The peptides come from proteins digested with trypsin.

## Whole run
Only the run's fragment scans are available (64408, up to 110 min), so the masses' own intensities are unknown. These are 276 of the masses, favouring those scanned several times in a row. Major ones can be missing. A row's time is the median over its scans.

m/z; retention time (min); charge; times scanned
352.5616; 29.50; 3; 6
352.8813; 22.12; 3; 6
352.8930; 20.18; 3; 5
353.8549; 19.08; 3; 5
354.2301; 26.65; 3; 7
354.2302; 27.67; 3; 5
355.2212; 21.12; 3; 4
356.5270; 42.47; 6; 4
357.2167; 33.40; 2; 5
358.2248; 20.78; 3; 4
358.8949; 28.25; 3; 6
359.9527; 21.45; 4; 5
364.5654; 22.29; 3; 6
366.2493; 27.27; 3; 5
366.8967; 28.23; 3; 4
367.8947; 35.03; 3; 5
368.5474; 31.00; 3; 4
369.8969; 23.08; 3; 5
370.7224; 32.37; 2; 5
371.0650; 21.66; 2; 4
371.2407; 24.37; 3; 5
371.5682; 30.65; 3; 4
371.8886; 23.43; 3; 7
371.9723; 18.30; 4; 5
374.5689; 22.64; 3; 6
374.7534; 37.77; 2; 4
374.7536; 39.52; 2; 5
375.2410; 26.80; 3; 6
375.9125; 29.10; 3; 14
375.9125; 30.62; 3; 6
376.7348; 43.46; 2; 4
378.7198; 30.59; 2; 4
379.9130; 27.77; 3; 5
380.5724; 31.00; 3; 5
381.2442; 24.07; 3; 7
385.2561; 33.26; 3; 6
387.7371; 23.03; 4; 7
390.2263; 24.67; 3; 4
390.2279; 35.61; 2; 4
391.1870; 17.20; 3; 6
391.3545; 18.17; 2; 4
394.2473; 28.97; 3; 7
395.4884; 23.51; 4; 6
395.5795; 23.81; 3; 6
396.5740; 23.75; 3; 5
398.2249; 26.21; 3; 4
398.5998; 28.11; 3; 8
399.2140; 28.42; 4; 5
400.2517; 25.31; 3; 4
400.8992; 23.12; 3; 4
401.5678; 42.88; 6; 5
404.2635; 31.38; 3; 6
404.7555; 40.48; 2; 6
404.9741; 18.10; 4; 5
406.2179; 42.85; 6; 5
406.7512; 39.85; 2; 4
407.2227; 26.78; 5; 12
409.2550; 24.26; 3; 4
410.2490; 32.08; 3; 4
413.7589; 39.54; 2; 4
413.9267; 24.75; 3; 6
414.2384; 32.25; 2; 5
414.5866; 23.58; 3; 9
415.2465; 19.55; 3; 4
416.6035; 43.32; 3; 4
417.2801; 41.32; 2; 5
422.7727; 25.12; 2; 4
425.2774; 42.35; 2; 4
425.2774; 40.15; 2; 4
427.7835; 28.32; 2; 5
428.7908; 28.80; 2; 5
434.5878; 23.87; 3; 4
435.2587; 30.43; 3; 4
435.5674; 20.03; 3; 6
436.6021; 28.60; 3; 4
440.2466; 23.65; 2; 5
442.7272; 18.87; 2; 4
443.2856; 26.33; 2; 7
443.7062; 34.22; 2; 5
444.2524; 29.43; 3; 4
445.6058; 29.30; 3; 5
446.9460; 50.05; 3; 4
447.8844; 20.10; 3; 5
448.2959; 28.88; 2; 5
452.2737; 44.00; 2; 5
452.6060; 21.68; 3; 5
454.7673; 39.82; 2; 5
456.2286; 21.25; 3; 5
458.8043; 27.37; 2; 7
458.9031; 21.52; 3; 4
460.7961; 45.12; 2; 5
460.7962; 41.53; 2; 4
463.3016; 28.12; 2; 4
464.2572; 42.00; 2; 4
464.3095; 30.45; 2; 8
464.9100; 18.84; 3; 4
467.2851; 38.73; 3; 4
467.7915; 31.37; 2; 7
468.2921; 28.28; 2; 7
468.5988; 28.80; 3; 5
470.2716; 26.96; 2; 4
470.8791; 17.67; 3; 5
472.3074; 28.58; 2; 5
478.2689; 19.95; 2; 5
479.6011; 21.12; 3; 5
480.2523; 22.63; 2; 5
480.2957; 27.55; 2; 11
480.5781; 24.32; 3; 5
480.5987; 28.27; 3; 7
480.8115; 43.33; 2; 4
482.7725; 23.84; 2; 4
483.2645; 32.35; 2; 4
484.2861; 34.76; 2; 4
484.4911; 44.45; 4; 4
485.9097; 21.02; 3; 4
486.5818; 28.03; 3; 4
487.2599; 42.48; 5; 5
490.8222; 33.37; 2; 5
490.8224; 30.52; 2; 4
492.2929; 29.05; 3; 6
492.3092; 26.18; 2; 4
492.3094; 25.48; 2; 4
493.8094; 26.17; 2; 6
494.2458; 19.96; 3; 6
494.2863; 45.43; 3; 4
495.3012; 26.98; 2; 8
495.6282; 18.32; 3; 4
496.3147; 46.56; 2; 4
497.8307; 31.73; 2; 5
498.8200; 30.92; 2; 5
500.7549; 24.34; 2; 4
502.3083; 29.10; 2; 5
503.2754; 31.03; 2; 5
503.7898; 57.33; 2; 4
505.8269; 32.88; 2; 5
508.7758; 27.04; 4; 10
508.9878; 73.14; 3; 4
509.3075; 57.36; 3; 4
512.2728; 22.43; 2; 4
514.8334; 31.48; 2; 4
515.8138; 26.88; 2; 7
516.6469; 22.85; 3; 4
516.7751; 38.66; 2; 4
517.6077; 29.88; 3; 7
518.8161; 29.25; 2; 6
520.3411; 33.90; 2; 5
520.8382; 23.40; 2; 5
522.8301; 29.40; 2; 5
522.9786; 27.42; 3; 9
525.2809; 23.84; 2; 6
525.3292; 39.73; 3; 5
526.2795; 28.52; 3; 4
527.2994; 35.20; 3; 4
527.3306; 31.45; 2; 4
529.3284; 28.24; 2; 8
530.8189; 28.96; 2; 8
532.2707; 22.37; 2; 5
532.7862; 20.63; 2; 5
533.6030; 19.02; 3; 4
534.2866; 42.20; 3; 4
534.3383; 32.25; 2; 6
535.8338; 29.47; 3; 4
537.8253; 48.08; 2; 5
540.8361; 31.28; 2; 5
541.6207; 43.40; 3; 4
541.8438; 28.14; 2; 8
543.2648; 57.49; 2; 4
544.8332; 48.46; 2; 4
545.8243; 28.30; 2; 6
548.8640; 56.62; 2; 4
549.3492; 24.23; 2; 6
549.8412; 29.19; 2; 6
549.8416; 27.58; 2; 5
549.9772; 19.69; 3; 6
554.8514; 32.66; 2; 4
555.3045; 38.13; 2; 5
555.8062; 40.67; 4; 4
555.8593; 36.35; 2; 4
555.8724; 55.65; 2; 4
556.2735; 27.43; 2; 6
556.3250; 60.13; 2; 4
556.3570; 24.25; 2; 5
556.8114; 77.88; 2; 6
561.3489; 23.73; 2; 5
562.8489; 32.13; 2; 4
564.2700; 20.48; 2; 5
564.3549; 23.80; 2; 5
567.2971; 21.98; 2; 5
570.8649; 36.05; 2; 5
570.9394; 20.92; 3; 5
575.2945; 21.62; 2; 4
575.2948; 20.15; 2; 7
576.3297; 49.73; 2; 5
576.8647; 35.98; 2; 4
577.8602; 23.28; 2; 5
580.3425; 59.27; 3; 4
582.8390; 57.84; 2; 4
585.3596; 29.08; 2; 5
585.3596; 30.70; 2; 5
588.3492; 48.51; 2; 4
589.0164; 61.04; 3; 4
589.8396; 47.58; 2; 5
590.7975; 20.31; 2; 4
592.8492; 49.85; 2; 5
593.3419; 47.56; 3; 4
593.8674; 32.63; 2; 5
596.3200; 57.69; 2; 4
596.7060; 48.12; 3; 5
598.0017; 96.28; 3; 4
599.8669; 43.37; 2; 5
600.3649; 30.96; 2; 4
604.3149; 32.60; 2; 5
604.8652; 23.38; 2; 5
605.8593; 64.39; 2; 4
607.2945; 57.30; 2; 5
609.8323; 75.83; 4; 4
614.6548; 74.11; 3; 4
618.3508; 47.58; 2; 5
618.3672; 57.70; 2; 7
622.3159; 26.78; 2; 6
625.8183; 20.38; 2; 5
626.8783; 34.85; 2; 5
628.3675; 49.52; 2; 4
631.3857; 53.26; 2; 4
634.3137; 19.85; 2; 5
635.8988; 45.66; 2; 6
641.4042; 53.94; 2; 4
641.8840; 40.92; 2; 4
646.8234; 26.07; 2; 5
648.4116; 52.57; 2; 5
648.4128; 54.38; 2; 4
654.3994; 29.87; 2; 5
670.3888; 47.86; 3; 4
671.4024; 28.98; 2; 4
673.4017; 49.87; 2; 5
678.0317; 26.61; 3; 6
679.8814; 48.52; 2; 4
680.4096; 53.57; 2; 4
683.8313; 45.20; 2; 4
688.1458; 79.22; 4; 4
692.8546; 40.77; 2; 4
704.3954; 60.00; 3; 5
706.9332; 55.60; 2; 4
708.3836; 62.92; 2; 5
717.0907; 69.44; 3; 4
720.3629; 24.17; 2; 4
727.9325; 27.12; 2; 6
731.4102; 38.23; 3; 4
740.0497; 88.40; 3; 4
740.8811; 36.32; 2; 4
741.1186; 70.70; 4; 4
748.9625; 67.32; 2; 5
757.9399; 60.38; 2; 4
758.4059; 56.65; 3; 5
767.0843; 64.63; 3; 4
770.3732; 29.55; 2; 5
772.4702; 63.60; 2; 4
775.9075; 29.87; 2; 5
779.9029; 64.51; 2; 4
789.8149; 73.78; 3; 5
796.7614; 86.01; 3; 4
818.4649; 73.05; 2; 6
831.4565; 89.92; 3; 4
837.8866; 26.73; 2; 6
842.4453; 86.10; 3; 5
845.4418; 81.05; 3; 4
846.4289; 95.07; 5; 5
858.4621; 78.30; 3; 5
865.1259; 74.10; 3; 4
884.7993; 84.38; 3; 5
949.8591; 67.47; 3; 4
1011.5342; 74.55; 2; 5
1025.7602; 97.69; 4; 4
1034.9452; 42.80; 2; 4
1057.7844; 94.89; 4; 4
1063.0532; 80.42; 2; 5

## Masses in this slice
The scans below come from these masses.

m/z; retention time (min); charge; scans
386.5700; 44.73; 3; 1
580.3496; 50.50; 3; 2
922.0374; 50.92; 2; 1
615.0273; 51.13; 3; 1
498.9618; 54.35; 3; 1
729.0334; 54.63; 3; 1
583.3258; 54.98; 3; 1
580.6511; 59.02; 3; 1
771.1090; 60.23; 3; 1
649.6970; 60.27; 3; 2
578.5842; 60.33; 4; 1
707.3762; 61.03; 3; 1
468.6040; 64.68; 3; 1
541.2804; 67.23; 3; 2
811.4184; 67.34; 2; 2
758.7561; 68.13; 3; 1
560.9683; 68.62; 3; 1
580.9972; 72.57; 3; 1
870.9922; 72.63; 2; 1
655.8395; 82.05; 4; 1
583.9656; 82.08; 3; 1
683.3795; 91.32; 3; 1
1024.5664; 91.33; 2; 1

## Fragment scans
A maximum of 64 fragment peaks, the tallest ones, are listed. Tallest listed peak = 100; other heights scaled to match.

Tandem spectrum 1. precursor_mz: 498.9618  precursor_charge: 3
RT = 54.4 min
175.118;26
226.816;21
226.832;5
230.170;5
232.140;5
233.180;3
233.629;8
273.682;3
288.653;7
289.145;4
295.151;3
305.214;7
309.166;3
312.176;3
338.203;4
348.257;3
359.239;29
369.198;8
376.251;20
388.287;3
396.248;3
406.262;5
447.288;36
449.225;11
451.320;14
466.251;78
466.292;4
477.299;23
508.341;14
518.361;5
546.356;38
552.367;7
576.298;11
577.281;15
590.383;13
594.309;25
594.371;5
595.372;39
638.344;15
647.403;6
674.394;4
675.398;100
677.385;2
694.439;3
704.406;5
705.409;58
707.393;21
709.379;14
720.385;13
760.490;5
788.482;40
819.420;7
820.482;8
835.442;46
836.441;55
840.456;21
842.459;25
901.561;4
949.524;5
Putative peptide: (+304.21)-AAVELIQPGHR
Confidence in the match: 99%
What each peak is: 175.12 is y1 | 233.63 is y4++ | 289.15 is y5-NH3++ | 295.15 is y2-NH3 | 305.21 is tag ion | 312.18 is y2 | 348.26 is a1 | 369.20 is y3 | 376.25 is b1 | 447.29 is b2 | 449.23 is y4-NH3 | 466.25 is y4 | 518.36 is a3 | 546.36 is b3 | 577.28 is y5-NH3 | 594.31 is y5 | 647.40 is a4 | 675.40 is b4 | 707.39 is y6 | 760.49 is a5 | 788.48 is b5 | 820.48 is y7 | 901.56 is b6 | 949.52 is y8

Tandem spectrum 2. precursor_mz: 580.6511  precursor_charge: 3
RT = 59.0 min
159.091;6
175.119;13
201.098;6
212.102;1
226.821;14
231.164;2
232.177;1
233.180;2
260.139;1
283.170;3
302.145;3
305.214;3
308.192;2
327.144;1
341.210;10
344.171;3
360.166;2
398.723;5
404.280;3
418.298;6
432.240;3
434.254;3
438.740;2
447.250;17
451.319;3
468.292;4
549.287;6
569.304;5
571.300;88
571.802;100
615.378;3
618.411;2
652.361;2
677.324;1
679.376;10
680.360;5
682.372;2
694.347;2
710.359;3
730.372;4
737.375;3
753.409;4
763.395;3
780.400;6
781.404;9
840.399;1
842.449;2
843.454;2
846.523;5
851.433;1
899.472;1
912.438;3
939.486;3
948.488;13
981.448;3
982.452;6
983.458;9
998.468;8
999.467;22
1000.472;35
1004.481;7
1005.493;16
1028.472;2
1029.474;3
Putative peptide: (+304.21)-LM(+15.99)NLPAPNPEAPR
Confidence in the match: 90%
What each peak is: 175.12 is y1 | 305.21 is tag ion | 418.30 is b1 | 569.30 is y5 | 615.38 is b3-CH4SO | 679.38 is b3 | 780.40 is y7 | 851.43 is y8 | 948.49 is y9

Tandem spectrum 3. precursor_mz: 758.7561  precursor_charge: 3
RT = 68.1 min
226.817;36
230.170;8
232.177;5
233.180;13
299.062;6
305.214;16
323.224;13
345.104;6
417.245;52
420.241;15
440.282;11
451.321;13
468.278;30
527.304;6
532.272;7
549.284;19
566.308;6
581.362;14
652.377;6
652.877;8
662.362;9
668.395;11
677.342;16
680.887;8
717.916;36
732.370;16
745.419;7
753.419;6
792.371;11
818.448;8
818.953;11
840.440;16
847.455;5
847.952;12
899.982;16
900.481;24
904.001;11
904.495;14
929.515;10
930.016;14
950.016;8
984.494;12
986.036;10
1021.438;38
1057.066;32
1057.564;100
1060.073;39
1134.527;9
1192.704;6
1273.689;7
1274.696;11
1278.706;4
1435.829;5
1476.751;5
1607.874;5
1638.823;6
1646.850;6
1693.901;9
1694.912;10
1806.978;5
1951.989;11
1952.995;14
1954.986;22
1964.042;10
Putative peptide: (+304.21)-YLSGDSGVNIK(+304.21)DLER
Confidence in the match: 99%
What each peak is: 305.21 is tag ion | 417.25 is y3 | 440.28 is a1 | 468.28 is b1 | 532.27 is y4 | 581.36 is b2 | 668.40 is b3 | 717.92 is y10++ | 840.44 is b5 | 847.46 is y13++ | 904.00 is y14++ | 929.52 is b12++ | 930.02 is b12++ iso1 | 984.49 is b7 | 1693.90 is y13 | 1694.91 is y13 iso1 | 1806.98 is y14

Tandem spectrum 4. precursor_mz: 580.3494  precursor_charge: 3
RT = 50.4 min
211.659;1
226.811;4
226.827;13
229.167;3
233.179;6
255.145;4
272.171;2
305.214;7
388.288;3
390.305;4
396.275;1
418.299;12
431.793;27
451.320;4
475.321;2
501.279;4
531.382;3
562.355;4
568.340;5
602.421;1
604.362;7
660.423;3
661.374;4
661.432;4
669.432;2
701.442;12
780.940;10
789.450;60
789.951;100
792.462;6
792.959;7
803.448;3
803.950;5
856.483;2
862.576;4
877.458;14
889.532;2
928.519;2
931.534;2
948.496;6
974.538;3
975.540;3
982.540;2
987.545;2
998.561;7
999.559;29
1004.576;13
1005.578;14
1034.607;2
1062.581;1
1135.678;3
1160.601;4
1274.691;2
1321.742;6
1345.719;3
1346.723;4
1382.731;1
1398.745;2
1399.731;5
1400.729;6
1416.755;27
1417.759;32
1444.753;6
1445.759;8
Putative peptide: (+304.21)-LDAGLTERQK(+304.21)
Confidence in the match: 65%
What each peak is: 305.21 is tag ion | 390.31 is a1 | 418.30 is b1 | 451.32 is y1 | 562.36 is y2-NH3 | 568.34 is y7++ | 604.36 is b3 | 1135.68 is y7 | 1321.74 is y9

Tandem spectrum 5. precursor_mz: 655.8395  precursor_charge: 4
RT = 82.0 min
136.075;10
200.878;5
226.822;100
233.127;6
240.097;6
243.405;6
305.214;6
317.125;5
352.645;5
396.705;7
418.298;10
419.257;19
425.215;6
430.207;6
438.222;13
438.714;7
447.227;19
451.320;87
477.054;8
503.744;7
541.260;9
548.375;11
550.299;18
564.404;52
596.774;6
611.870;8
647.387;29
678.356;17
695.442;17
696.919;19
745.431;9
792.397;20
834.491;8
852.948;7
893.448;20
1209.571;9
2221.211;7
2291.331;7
Putative peptide: (+304.21)-NMQNTMGQVTTSAEQMLK(+304.21)
Confidence in the match: 99%
What each peak is: 305.21 is tag ion | 317.13 is internal-MGQ | 419.26 is b1 | 451.32 is y1 | 550.30 is b2 | 564.40 is y2 | 678.36 is b3 | 695.44 is y3 | 792.40 is b4 | 893.45 is b5 | 1209.57 is b8

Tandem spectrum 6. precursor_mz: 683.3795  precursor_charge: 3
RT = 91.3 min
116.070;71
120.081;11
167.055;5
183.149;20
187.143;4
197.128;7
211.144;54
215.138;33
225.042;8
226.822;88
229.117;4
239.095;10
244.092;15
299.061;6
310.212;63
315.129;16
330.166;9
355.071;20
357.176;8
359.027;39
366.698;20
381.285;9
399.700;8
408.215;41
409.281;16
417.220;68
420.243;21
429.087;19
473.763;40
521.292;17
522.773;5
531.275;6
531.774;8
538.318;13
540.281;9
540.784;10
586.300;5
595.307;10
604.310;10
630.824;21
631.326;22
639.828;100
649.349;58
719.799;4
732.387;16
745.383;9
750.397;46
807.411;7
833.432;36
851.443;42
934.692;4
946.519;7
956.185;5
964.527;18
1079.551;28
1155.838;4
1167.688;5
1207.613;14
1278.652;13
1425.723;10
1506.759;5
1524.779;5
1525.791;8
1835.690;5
Putative peptide: (+304.21)-DTQTTLDQAFVPLVVP
Confidence in the match: 99%
What each peak is: 116.07 is y1 | 120.08 is Imm-F | 197.13 is y2-H2O | 215.14 is y2 | 310.21 is internal-VPL | 315.13 is internal-DQA | 330.17 is internal-TLD | 357.18 is internal-LDQ | 409.28 is y4-H2O | 420.24 is b1 | 521.29 is b2 | 649.35 is b3 | 732.39 is b4-H2O | 750.40 is b4 | 833.43 is b5-H2O | 851.44 is b5 | 946.52 is b6-H2O | 964.53 is b6 | 1079.55 is b7 | 1207.61 is b8 | 1278.65 is b9 | 1425.72 is b10 | 1506.76 is b11-H2O | 1524.78 is b11 | 1525.79 is b11 iso1

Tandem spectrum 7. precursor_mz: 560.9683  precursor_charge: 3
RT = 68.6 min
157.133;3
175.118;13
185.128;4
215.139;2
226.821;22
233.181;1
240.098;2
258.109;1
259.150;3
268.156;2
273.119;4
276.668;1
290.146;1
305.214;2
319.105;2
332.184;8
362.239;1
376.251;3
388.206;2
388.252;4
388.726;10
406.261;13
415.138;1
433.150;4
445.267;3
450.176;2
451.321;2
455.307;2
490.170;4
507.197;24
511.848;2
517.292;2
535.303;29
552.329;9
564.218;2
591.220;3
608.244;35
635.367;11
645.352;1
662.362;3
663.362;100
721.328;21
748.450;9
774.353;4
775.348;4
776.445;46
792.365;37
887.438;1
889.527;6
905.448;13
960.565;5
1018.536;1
Putative peptide: (+304.21)-TEQILALTGC(+57.02)DR
Confidence in the match: 99%
What each peak is: 157.13 is internal-LA-CO | 175.12 is y1 | 185.13 is internal-LA | 215.14 is internal-LT | 240.10 is internal-EQ-H2O | 258.11 is internal-EQ | 273.12 is y2-NH3 | 290.15 is y2 | 305.21 is tag ion | 319.11 is internal-TGC(+57.02) | 406.26 is b1 | 433.15 is y3-NH3 | 450.18 is y3 | 490.17 is y4-NH3 | 507.20 is y4 | 517.29 is b2-H2O | 535.30 is b2 | 591.22 is y5-NH3 | 608.24 is y5 | 635.37 is a3 | 645.35 is b3-H2O | 663.36 is b3 | 721.33 is y6 | 748.45 is a4 | 774.35 is y7-H2O | 776.45 is b4 | 792.37 is y7 | 887.44 is y8-H2O | 889.53 is b5 | 905.45 is y8 | 960.57 is b6 | 1018.54 is y9

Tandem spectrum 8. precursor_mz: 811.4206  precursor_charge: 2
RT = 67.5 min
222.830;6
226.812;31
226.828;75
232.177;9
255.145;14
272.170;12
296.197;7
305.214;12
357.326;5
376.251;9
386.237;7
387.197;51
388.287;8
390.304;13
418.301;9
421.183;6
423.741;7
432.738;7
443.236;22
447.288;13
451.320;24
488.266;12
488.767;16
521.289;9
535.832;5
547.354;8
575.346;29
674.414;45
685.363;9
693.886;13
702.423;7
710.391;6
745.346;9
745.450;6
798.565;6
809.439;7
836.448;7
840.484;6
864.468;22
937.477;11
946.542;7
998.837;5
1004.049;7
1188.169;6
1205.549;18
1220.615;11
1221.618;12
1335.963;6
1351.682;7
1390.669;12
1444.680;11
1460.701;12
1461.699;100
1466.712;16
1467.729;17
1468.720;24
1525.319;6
Putative peptide: (+304.21)-LC(+57.02)MVEIEGNPR
Confidence in the match: 90%
What each peak is: 255.15 is y2-NH3 | 272.17 is y2 | 305.21 is tag ion | 390.30 is a1 | 418.30 is b1 | 443.24 is y4 | 685.36 is y6 | 937.48 is b5

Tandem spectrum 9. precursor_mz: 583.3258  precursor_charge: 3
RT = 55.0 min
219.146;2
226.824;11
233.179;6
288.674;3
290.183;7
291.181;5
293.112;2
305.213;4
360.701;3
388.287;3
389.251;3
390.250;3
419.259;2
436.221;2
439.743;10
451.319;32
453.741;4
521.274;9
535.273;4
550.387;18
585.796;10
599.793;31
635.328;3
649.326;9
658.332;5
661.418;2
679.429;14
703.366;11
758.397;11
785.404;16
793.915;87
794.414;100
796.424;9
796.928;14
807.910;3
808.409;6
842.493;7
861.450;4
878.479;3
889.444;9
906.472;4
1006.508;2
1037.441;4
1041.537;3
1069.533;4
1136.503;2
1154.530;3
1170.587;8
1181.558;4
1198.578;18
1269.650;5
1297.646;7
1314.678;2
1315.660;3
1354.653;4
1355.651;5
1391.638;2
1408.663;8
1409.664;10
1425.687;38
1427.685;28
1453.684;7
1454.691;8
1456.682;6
Putative peptide: (+304.21)-RDGSWYEVK(+304.21)
Confidence in the match: 99%
What each peak is: 288.67 is b2++ | 305.21 is tag ion | 360.70 is b4++ | 451.32 is y1 | 453.74 is b5++ | 535.27 is b6++ | 550.39 is y2 | 599.79 is b7++ | 635.33 is y8-H2O++ | 649.33 is b8++ | 661.42 is y3-H2O | 679.43 is y3 | 703.37 is b4-NH3 | 842.49 is y4 | 878.48 is a5 | 889.44 is b5-NH3 | 906.47 is b5 | 1041.54 is a6 | 1069.53 is b6 | 1170.59 is a7 | 1181.56 is b7-NH3 | 1198.58 is b7 | 1269.65 is y8-H2O | 1297.65 is b8

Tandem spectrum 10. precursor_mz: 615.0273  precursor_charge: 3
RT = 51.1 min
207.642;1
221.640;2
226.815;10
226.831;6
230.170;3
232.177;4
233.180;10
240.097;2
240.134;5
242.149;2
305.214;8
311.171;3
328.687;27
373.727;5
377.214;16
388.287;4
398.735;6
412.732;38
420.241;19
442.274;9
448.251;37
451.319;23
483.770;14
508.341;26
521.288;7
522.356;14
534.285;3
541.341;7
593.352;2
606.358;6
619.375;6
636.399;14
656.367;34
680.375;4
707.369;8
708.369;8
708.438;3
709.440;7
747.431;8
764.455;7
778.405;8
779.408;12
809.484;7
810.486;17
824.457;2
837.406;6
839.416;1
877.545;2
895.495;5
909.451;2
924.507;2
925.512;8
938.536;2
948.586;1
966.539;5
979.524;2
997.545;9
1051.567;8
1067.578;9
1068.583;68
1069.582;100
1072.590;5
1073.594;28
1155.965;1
Putative peptide: (+304.21)-HVDPAAAIQQGK(+304.21)
Confidence in the match: 99%
What each peak is: 221.64 is b1++ | 240.13 is internal-PAA | 305.21 is tag ion | 311.17 is internal-PAAA | 328.69 is b3++ | 377.21 is b4++ | 412.73 is b5++ | 442.27 is b1 | 448.25 is b6++ | 451.32 is y1 | 483.77 is b7++ | 508.34 is y2 | 541.34 is b2 | 619.38 is y3-NH3 | 636.40 is y3 | 656.37 is b3 | 747.43 is y4-NH3 | 764.46 is y4 | 824.46 is b5 | 877.55 is y5 | 895.50 is b6 | 938.54 is a7 | 948.59 is y6 | 966.54 is b7

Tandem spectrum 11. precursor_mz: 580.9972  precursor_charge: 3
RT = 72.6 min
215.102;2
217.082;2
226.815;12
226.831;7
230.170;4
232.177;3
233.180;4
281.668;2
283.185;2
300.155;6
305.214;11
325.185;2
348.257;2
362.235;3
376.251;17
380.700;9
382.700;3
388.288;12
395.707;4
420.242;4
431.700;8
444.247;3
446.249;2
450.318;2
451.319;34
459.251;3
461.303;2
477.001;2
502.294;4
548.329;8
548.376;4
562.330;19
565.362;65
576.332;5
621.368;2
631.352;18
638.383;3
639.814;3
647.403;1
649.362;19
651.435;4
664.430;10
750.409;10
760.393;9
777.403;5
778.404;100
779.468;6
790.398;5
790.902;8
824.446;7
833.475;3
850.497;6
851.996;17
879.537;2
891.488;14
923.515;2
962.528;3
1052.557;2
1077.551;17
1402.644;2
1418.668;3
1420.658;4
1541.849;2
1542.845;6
Putative peptide: (+304.21)-AWSELADVNK(+304.21)
Confidence in the match: 99%
What each peak is: 215.10 is internal-DV | 217.08 is internal-SE | 283.19 is y2++ | 300.16 is internal-LAD | 305.21 is tag ion | 348.26 is a1 | 376.25 is b1 | 451.32 is y1 | 562.33 is b2 | 565.36 is y2 | 621.37 is a3 | 631.35 is b3-H2O | 647.40 is y3-NH3 | 649.36 is b3 | 664.43 is y3 | 750.41 is a4 | 760.39 is b4-H2O | 778.40 is b4 | 833.48 is y5-NH3 | 850.50 is y5 | 891.49 is b5 | 962.53 is b6 | 1077.55 is b7

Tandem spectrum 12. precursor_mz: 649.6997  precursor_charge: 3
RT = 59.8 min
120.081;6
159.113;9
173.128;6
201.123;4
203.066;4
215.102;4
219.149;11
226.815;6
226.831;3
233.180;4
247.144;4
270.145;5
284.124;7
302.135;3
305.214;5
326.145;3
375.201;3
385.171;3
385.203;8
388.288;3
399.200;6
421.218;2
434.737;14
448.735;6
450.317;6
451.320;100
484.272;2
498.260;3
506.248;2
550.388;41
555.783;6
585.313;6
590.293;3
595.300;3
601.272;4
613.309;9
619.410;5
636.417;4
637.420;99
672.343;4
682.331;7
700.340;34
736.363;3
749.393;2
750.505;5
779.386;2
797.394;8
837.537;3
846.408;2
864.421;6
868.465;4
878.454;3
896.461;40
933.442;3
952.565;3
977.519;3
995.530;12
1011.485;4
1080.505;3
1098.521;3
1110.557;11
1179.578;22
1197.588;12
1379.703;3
Putative peptide: VFQTHSPVVDSISVK(+304.21)
Confidence in the match: 99%
What each peak is: 120.08 is Imm-F | 173.13 is internal-SI-CO | 201.12 is internal-SI | 203.07 is internal-DS | 215.10 is internal-VD | 219.15 is a2 | 247.14 is b2 | 284.12 is internal-VDS-H2O | 302.14 is internal-VDS | 305.21 is tag ion | 326.15 is internal-THS | 375.20 is b3 | 399.20 is b7++ | 421.22 is internal-HSPV | 448.74 is b8++ | 451.32 is y1 | 550.39 is y2 | 555.78 is b10++ | 585.31 is a5 | 590.29 is b11-H2O++ | 595.30 is b5-H2O | 613.31 is b5 | 619.41 is y3-H2O | 637.42 is y3 | 672.34 is a6 | 682.33 is b6-H2O | 700.34 is b6 | 750.51 is y4 | 779.39 is b7-H2O | 797.39 is b7 | 837.54 is y5 | 868.47 is a8 | 878.45 is b8-H2O | 896.46 is b8 | 952.57 is y6 | 977.52 is b9-H2O | 995.53 is b9 | 1110.56 is b10 | 1179.58 is b11-H2O | 1197.59 is b11 | 1379.70 is b13-H2O

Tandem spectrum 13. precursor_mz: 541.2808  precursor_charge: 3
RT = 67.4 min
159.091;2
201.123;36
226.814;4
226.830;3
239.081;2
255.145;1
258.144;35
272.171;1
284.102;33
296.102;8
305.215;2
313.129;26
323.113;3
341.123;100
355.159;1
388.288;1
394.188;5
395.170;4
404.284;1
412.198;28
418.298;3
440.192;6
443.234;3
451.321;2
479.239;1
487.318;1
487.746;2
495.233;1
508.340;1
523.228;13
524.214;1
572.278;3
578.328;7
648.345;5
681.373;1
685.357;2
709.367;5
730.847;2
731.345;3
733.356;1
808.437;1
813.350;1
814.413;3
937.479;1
The same neutral mass as scan 8, in a different charge state and at about the same time. The peaks in common include that scan's b1, b5, y2, y4 and y6.
Putative peptide: (+304.21)-LC(+57.02)MVEIEGNPR
Confidence in the match: 90%
What each peak is: 255.15 is y2-NH3 | 272.17 is y2 | 305.22 is tag ion | 418.30 is b1 | 443.23 is y4 | 572.28 is y5 | 578.33 is b2 | 681.37 is a3 | 685.36 is y6 | 709.37 is b3 | 808.44 is b4 | 937.48 is b5

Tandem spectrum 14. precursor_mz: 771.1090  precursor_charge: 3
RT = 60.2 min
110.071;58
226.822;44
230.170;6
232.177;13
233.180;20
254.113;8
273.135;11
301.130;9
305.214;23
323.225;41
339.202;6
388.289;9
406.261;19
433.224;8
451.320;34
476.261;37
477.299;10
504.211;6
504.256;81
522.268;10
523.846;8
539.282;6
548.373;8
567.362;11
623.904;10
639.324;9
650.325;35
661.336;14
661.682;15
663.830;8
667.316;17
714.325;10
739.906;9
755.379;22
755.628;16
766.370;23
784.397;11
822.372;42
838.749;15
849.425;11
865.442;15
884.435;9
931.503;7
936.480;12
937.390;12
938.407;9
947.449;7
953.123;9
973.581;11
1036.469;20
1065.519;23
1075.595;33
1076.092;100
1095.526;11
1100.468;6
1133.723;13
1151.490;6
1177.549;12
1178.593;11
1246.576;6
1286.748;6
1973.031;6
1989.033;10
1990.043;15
Putative peptide: (+304.21)-TAC(+57.02)EVAEISYK(+304.21)K(+304.21)
Confidence in the match: 99%
What each peak is: 305.21 is tag ion | 406.26 is b1 | 451.32 is y1 | 477.30 is b2 | 523.85 is y3++ | 567.36 is y4++ | 623.90 is y5++ | 766.37 is b4 | 865.44 is b5 | 936.48 is b6 | 1065.52 is b7 | 1133.72 is y4 | 1178.59 is b8

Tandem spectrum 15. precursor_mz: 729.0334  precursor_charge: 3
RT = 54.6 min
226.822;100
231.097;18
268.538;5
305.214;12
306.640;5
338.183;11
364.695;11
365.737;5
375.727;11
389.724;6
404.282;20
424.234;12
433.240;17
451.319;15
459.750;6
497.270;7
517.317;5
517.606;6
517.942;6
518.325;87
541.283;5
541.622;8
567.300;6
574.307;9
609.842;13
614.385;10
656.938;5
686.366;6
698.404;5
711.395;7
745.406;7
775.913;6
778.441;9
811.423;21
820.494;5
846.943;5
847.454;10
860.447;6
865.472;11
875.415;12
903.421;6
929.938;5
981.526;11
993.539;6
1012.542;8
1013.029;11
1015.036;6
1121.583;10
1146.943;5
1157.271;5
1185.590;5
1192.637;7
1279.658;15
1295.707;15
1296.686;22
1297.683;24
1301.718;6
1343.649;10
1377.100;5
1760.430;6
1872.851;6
Putative peptide: (+304.21)-VNPYSAGM(+15.99)GLM(+15.99)PGHVYR
Confidence in the match: 99%
What each peak is: 305.21 is tag ion | 338.18 is y2 | 364.70 is y6++ | 404.28 is b1 | 518.33 is b2 | 574.31 is y4 | 778.44 is b4 | 811.42 is y7-CH4SO | 847.45 is b5-H2O | 865.47 is b5 | 875.42 is y7 | 981.53 is y9-CH4SO | 993.54 is b7 | 1343.65 is y13-CH4SO

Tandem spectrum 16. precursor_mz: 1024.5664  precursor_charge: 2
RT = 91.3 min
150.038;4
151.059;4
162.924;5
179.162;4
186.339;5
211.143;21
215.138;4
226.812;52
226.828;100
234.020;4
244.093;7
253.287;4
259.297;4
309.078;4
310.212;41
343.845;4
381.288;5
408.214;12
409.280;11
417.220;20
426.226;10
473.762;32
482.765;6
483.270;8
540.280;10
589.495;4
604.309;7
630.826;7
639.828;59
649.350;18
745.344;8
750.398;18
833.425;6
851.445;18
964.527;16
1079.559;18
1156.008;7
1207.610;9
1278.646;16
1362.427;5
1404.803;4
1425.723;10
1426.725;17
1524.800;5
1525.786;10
Same neutral mass as scan 6, at another charge and at about the same time. The peaks in common include that scan's b5, b6, b7, b8, b9, b10, b11 and y2.
Putative peptide: (+304.21)-DTQTTLDQAFVPLVVP
Confidence in the match: 99%
What each peak is: 215.14 is y2 | 310.21 is internal-VPL | 409.28 is y4-H2O | 649.35 is b3 | 750.40 is b4 | 833.43 is b5-H2O | 851.45 is b5 | 964.53 is b6 | 1079.56 is b7 | 1207.61 is b8 | 1278.65 is b9 | 1425.72 is b10 | 1426.73 is b10 iso1 | 1524.80 is b11

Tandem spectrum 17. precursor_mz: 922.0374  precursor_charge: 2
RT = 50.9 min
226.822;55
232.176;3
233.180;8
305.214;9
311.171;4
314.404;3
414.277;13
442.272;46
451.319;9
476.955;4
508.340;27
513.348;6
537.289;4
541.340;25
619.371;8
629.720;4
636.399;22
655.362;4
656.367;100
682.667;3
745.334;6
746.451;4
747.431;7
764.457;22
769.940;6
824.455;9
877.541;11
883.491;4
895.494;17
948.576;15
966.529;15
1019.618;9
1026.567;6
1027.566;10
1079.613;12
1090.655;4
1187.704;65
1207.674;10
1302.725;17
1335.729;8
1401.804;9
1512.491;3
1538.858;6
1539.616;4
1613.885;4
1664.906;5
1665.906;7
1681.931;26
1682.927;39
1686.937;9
The same neutral mass as scan 10, in a different charge state and at about the same time. The peaks in common include that scan's b6, b7, y1, y2, y3, y4, y5 and y6.
Putative peptide: (+304.21)-HVDPAAAIQQGK(+304.21)
Confidence in the match: 99%
What each peak is: 305.21 is tag ion | 311.17 is internal-PAAA | 414.28 is a1 | 442.27 is b1 | 451.32 is y1 | 508.34 is y2 | 513.35 is a2 | 541.34 is b2 | 619.37 is y3-NH3 | 636.40 is y3 | 656.37 is b3 | 746.45 is y4-H2O | 747.43 is y4-NH3 | 764.46 is y4 | 824.46 is b5 | 877.54 is y5 | 895.49 is b6 | 948.58 is y6 | 966.53 is b7 | 1019.62 is y7 | 1079.61 is b8 | 1090.66 is y8 | 1187.70 is y9 | 1207.67 is b9 | 1302.73 is y10 | 1335.73 is b10 | 1401.80 is y11

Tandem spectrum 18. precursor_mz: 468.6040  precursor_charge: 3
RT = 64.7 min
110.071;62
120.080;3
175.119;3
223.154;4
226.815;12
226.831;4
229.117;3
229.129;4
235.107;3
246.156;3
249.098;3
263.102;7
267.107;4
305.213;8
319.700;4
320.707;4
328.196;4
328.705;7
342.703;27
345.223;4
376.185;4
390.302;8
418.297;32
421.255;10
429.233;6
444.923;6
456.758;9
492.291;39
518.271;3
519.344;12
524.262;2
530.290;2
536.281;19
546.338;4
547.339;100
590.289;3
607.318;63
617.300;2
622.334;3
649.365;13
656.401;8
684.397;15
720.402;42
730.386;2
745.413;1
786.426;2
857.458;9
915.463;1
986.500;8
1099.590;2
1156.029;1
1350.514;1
Putative peptide: (+304.21)-LQ(+0.98)HIDFVRA
Confidence in the match: 99%
What each peak is: 110.07 is Imm-H | 120.08 is Imm-F | 229.12 is internal-ID | 229.13 is y2-NH3 | 235.11 is internal-DF-CO | 246.16 is y2 | 263.10 is internal-DF | 267.11 is internal-Q(+0.98)H | 305.21 is tag ion | 328.20 is y3-NH3 | 342.70 is b3++ | 345.22 is y3 | 376.19 is internal-IDF | 390.30 is a1 | 418.30 is b1 | 429.23 is y7++ | 456.76 is b5++ | 492.29 is y4 | 518.27 is internal-DFVR | 519.34 is a2 | 530.29 is b6++ | 547.34 is b2 | 590.29 is y5-NH3 | 607.32 is y5 | 649.37 is b8-NH3++ | 656.40 is a3 | 684.40 is b3 | 720.40 is y6 | 857.46 is y7 | 986.50 is y8

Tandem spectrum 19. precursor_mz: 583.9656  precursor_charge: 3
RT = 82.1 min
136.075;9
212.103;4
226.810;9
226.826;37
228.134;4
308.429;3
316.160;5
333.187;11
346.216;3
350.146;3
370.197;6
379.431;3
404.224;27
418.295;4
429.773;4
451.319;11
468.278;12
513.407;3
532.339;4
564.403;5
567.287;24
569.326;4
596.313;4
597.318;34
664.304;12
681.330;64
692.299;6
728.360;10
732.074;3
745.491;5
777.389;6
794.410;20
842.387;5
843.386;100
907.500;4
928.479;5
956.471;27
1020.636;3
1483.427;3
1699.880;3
Putative peptide: (+304.21)-YEMDLLNYATGR
Confidence in the match: 99%
What each peak is: 136.08 is Imm-Y | 228.13 is internal-LN | 316.16 is y3-NH3 | 333.19 is y3 | 404.22 is y4 | 468.28 is b1 | 567.29 is y5 | 569.33 is a2 | 597.32 is b2 | 664.30 is y6-NH3 | 681.33 is y6 | 728.36 is b3 | 777.39 is y7-NH3 | 794.41 is y7 | 843.39 is b4 | 907.50 is y8 | 928.48 is a5 | 956.47 is b5

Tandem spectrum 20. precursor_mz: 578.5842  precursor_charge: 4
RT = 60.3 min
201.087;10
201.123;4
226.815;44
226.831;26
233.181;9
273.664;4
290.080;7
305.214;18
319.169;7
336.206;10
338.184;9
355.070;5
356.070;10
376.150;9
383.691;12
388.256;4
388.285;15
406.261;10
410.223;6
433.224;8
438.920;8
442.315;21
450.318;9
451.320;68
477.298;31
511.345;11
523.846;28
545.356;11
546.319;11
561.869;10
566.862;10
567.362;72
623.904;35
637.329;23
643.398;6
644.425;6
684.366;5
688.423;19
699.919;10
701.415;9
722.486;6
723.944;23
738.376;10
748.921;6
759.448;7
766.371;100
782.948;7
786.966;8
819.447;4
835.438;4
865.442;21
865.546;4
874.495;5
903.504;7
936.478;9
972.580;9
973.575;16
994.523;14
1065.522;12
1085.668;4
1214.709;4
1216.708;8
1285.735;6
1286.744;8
Same neutral mass as scan 14, at another charge and at about the same time. Shared peaks include scan 14's b4, b5, b6, b7, y1, y3++, y4++ and y5++.
Putative peptide: (+304.21)-TAC(+57.02)EVAEISYK(+304.21)K(+304.21)
Confidence in the match: 99%
What each peak is: 201.09 is internal-AE | 201.12 is internal-IS | 290.08 is internal-C(+57.02)E | 305.21 is tag ion | 406.26 is b1 | 442.32 is y2++ | 451.32 is y1 | 477.30 is b2 | 523.85 is y3++ | 567.36 is y4++ | 623.90 is y5++ | 637.33 is b3 | 688.42 is y6++ | 723.94 is y7++ | 738.38 is a4 | 766.37 is b4 | 865.44 is b5 | 936.48 is b6 | 1065.52 is b7

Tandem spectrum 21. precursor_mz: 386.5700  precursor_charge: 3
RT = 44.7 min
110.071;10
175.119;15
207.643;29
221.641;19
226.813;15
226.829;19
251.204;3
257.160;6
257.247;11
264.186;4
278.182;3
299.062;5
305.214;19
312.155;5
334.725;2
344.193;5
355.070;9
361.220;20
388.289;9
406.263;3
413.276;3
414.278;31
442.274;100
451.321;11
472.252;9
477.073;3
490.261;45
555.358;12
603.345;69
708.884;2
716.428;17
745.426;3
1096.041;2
Putative peptide: (+304.21)-HILESVR
Confidence in the match: 99%
What each peak is: 110.07 is Imm-H | 175.12 is y1 | 221.64 is b1++ | 257.16 is y2-NH3 | 278.18 is b2++ | 305.21 is tag ion | 334.73 is b3++ | 344.19 is y3-NH3 | 361.22 is y3 | 414.28 is a1 | 442.27 is b1 | 472.25 is y4-H2O | 490.26 is y4 | 555.36 is b2 | 603.35 is y5 | 716.43 is y6

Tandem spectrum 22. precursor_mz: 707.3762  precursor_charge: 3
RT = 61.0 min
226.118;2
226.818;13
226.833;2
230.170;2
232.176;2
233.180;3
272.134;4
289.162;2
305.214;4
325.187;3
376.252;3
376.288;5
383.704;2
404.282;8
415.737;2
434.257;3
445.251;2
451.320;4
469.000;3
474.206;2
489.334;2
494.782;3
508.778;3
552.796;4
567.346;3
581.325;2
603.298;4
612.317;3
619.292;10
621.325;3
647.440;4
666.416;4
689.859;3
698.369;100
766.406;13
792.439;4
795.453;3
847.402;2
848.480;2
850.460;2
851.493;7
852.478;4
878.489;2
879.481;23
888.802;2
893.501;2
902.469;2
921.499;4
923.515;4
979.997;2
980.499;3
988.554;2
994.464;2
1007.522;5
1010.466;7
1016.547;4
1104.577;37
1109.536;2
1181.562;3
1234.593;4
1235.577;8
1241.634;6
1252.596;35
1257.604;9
Putative peptide: (+304.21)-EFQGLHPQSTFVQAAR
Confidence in the match: 99%
What each peak is: 305.21 is tag ion | 434.26 is b1 | 445.25 is y4 | 508.78 is b6++ | 552.80 is y10++ | 581.33 is b2 | 621.33 is b8++ | 766.41 is b4 | 792.44 is y7 | 851.49 is a5 | 879.48 is b5 | 902.47 is b13++ | 988.55 is a6 | 1007.52 is y9 | 1016.55 is b6 | 1104.58 is y10 | 1241.63 is y11

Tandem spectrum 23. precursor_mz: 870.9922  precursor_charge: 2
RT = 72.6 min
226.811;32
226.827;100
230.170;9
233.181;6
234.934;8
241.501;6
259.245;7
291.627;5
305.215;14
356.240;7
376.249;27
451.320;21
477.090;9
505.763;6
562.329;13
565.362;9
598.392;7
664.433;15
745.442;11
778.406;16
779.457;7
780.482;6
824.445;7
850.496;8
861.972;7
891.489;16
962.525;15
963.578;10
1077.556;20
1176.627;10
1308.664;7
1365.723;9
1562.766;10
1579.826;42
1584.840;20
Same neutral mass as scan 11, in a different charge state and at about the same time. Shared peaks include scan 11's b4, b5, b6, b7, y1, y2, y3 and y5.
Putative peptide: (+304.21)-AWSELADVNK(+304.21)
Confidence in the match: 99%
What each peak is: 305.22 is tag ion | 376.25 is b1 | 451.32 is y1 | 562.33 is b2 | 565.36 is y2 | 664.43 is y3 | 778.41 is b4 | 779.46 is y4 | 850.50 is y5 | 891.49 is b5 | 962.53 is b6 | 963.58 is y6 | 1077.56 is b7 | 1176.63 is b8 | 1365.72 is y9

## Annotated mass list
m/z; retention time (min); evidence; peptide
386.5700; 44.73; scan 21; (+304.21)-HILESVR
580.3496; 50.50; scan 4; (+304.21)-LDAGLTERQK(+304.21) (uncertain)
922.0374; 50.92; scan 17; (+304.21)-HVDPAAAIQQGK(+304.21)
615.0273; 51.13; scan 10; (+304.21)-HVDPAAAIQQGK(+304.21)
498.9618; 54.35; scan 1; (+304.21)-AAVELIQPGHR
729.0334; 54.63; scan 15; (+304.21)-VNPYSAGM(+15.99)GLM(+15.99)PGHVYR
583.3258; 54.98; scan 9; (+304.21)-RDGSWYEVK(+304.21)
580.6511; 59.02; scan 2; (+304.21)-LM(+15.99)NLPAPNPEAPR
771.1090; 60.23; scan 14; (+304.21)-TAC(+57.02)EVAEISYK(+304.21)K(+304.21)
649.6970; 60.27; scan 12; VFQTHSPVVDSISVK(+304.21)
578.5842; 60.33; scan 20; (+304.21)-TAC(+57.02)EVAEISYK(+304.21)K(+304.21)
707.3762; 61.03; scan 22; (+304.21)-EFQGLHPQSTFVQAAR
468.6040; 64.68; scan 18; (+304.21)-LQ(+0.98)HIDFVRA
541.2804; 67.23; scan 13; (+304.21)-LC(+57.02)MVEIEGNPR
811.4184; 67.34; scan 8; (+304.21)-LC(+57.02)MVEIEGNPR
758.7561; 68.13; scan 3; (+304.21)-YLSGDSGVNIK(+304.21)DLER
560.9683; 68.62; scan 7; (+304.21)-TEQILALTGC(+57.02)DR
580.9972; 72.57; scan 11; (+304.21)-AWSELADVNK(+304.21)
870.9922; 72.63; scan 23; (+304.21)-AWSELADVNK(+304.21)
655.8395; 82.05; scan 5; (+304.21)-NMQNTMGQVTTSAEQMLK(+304.21)
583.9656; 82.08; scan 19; (+304.21)-YEMDLLNYATGR
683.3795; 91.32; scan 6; (+304.21)-DTQTTLDQAFVPLVVP
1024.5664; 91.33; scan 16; (+304.21)-DTQTTLDQAFVPLVVP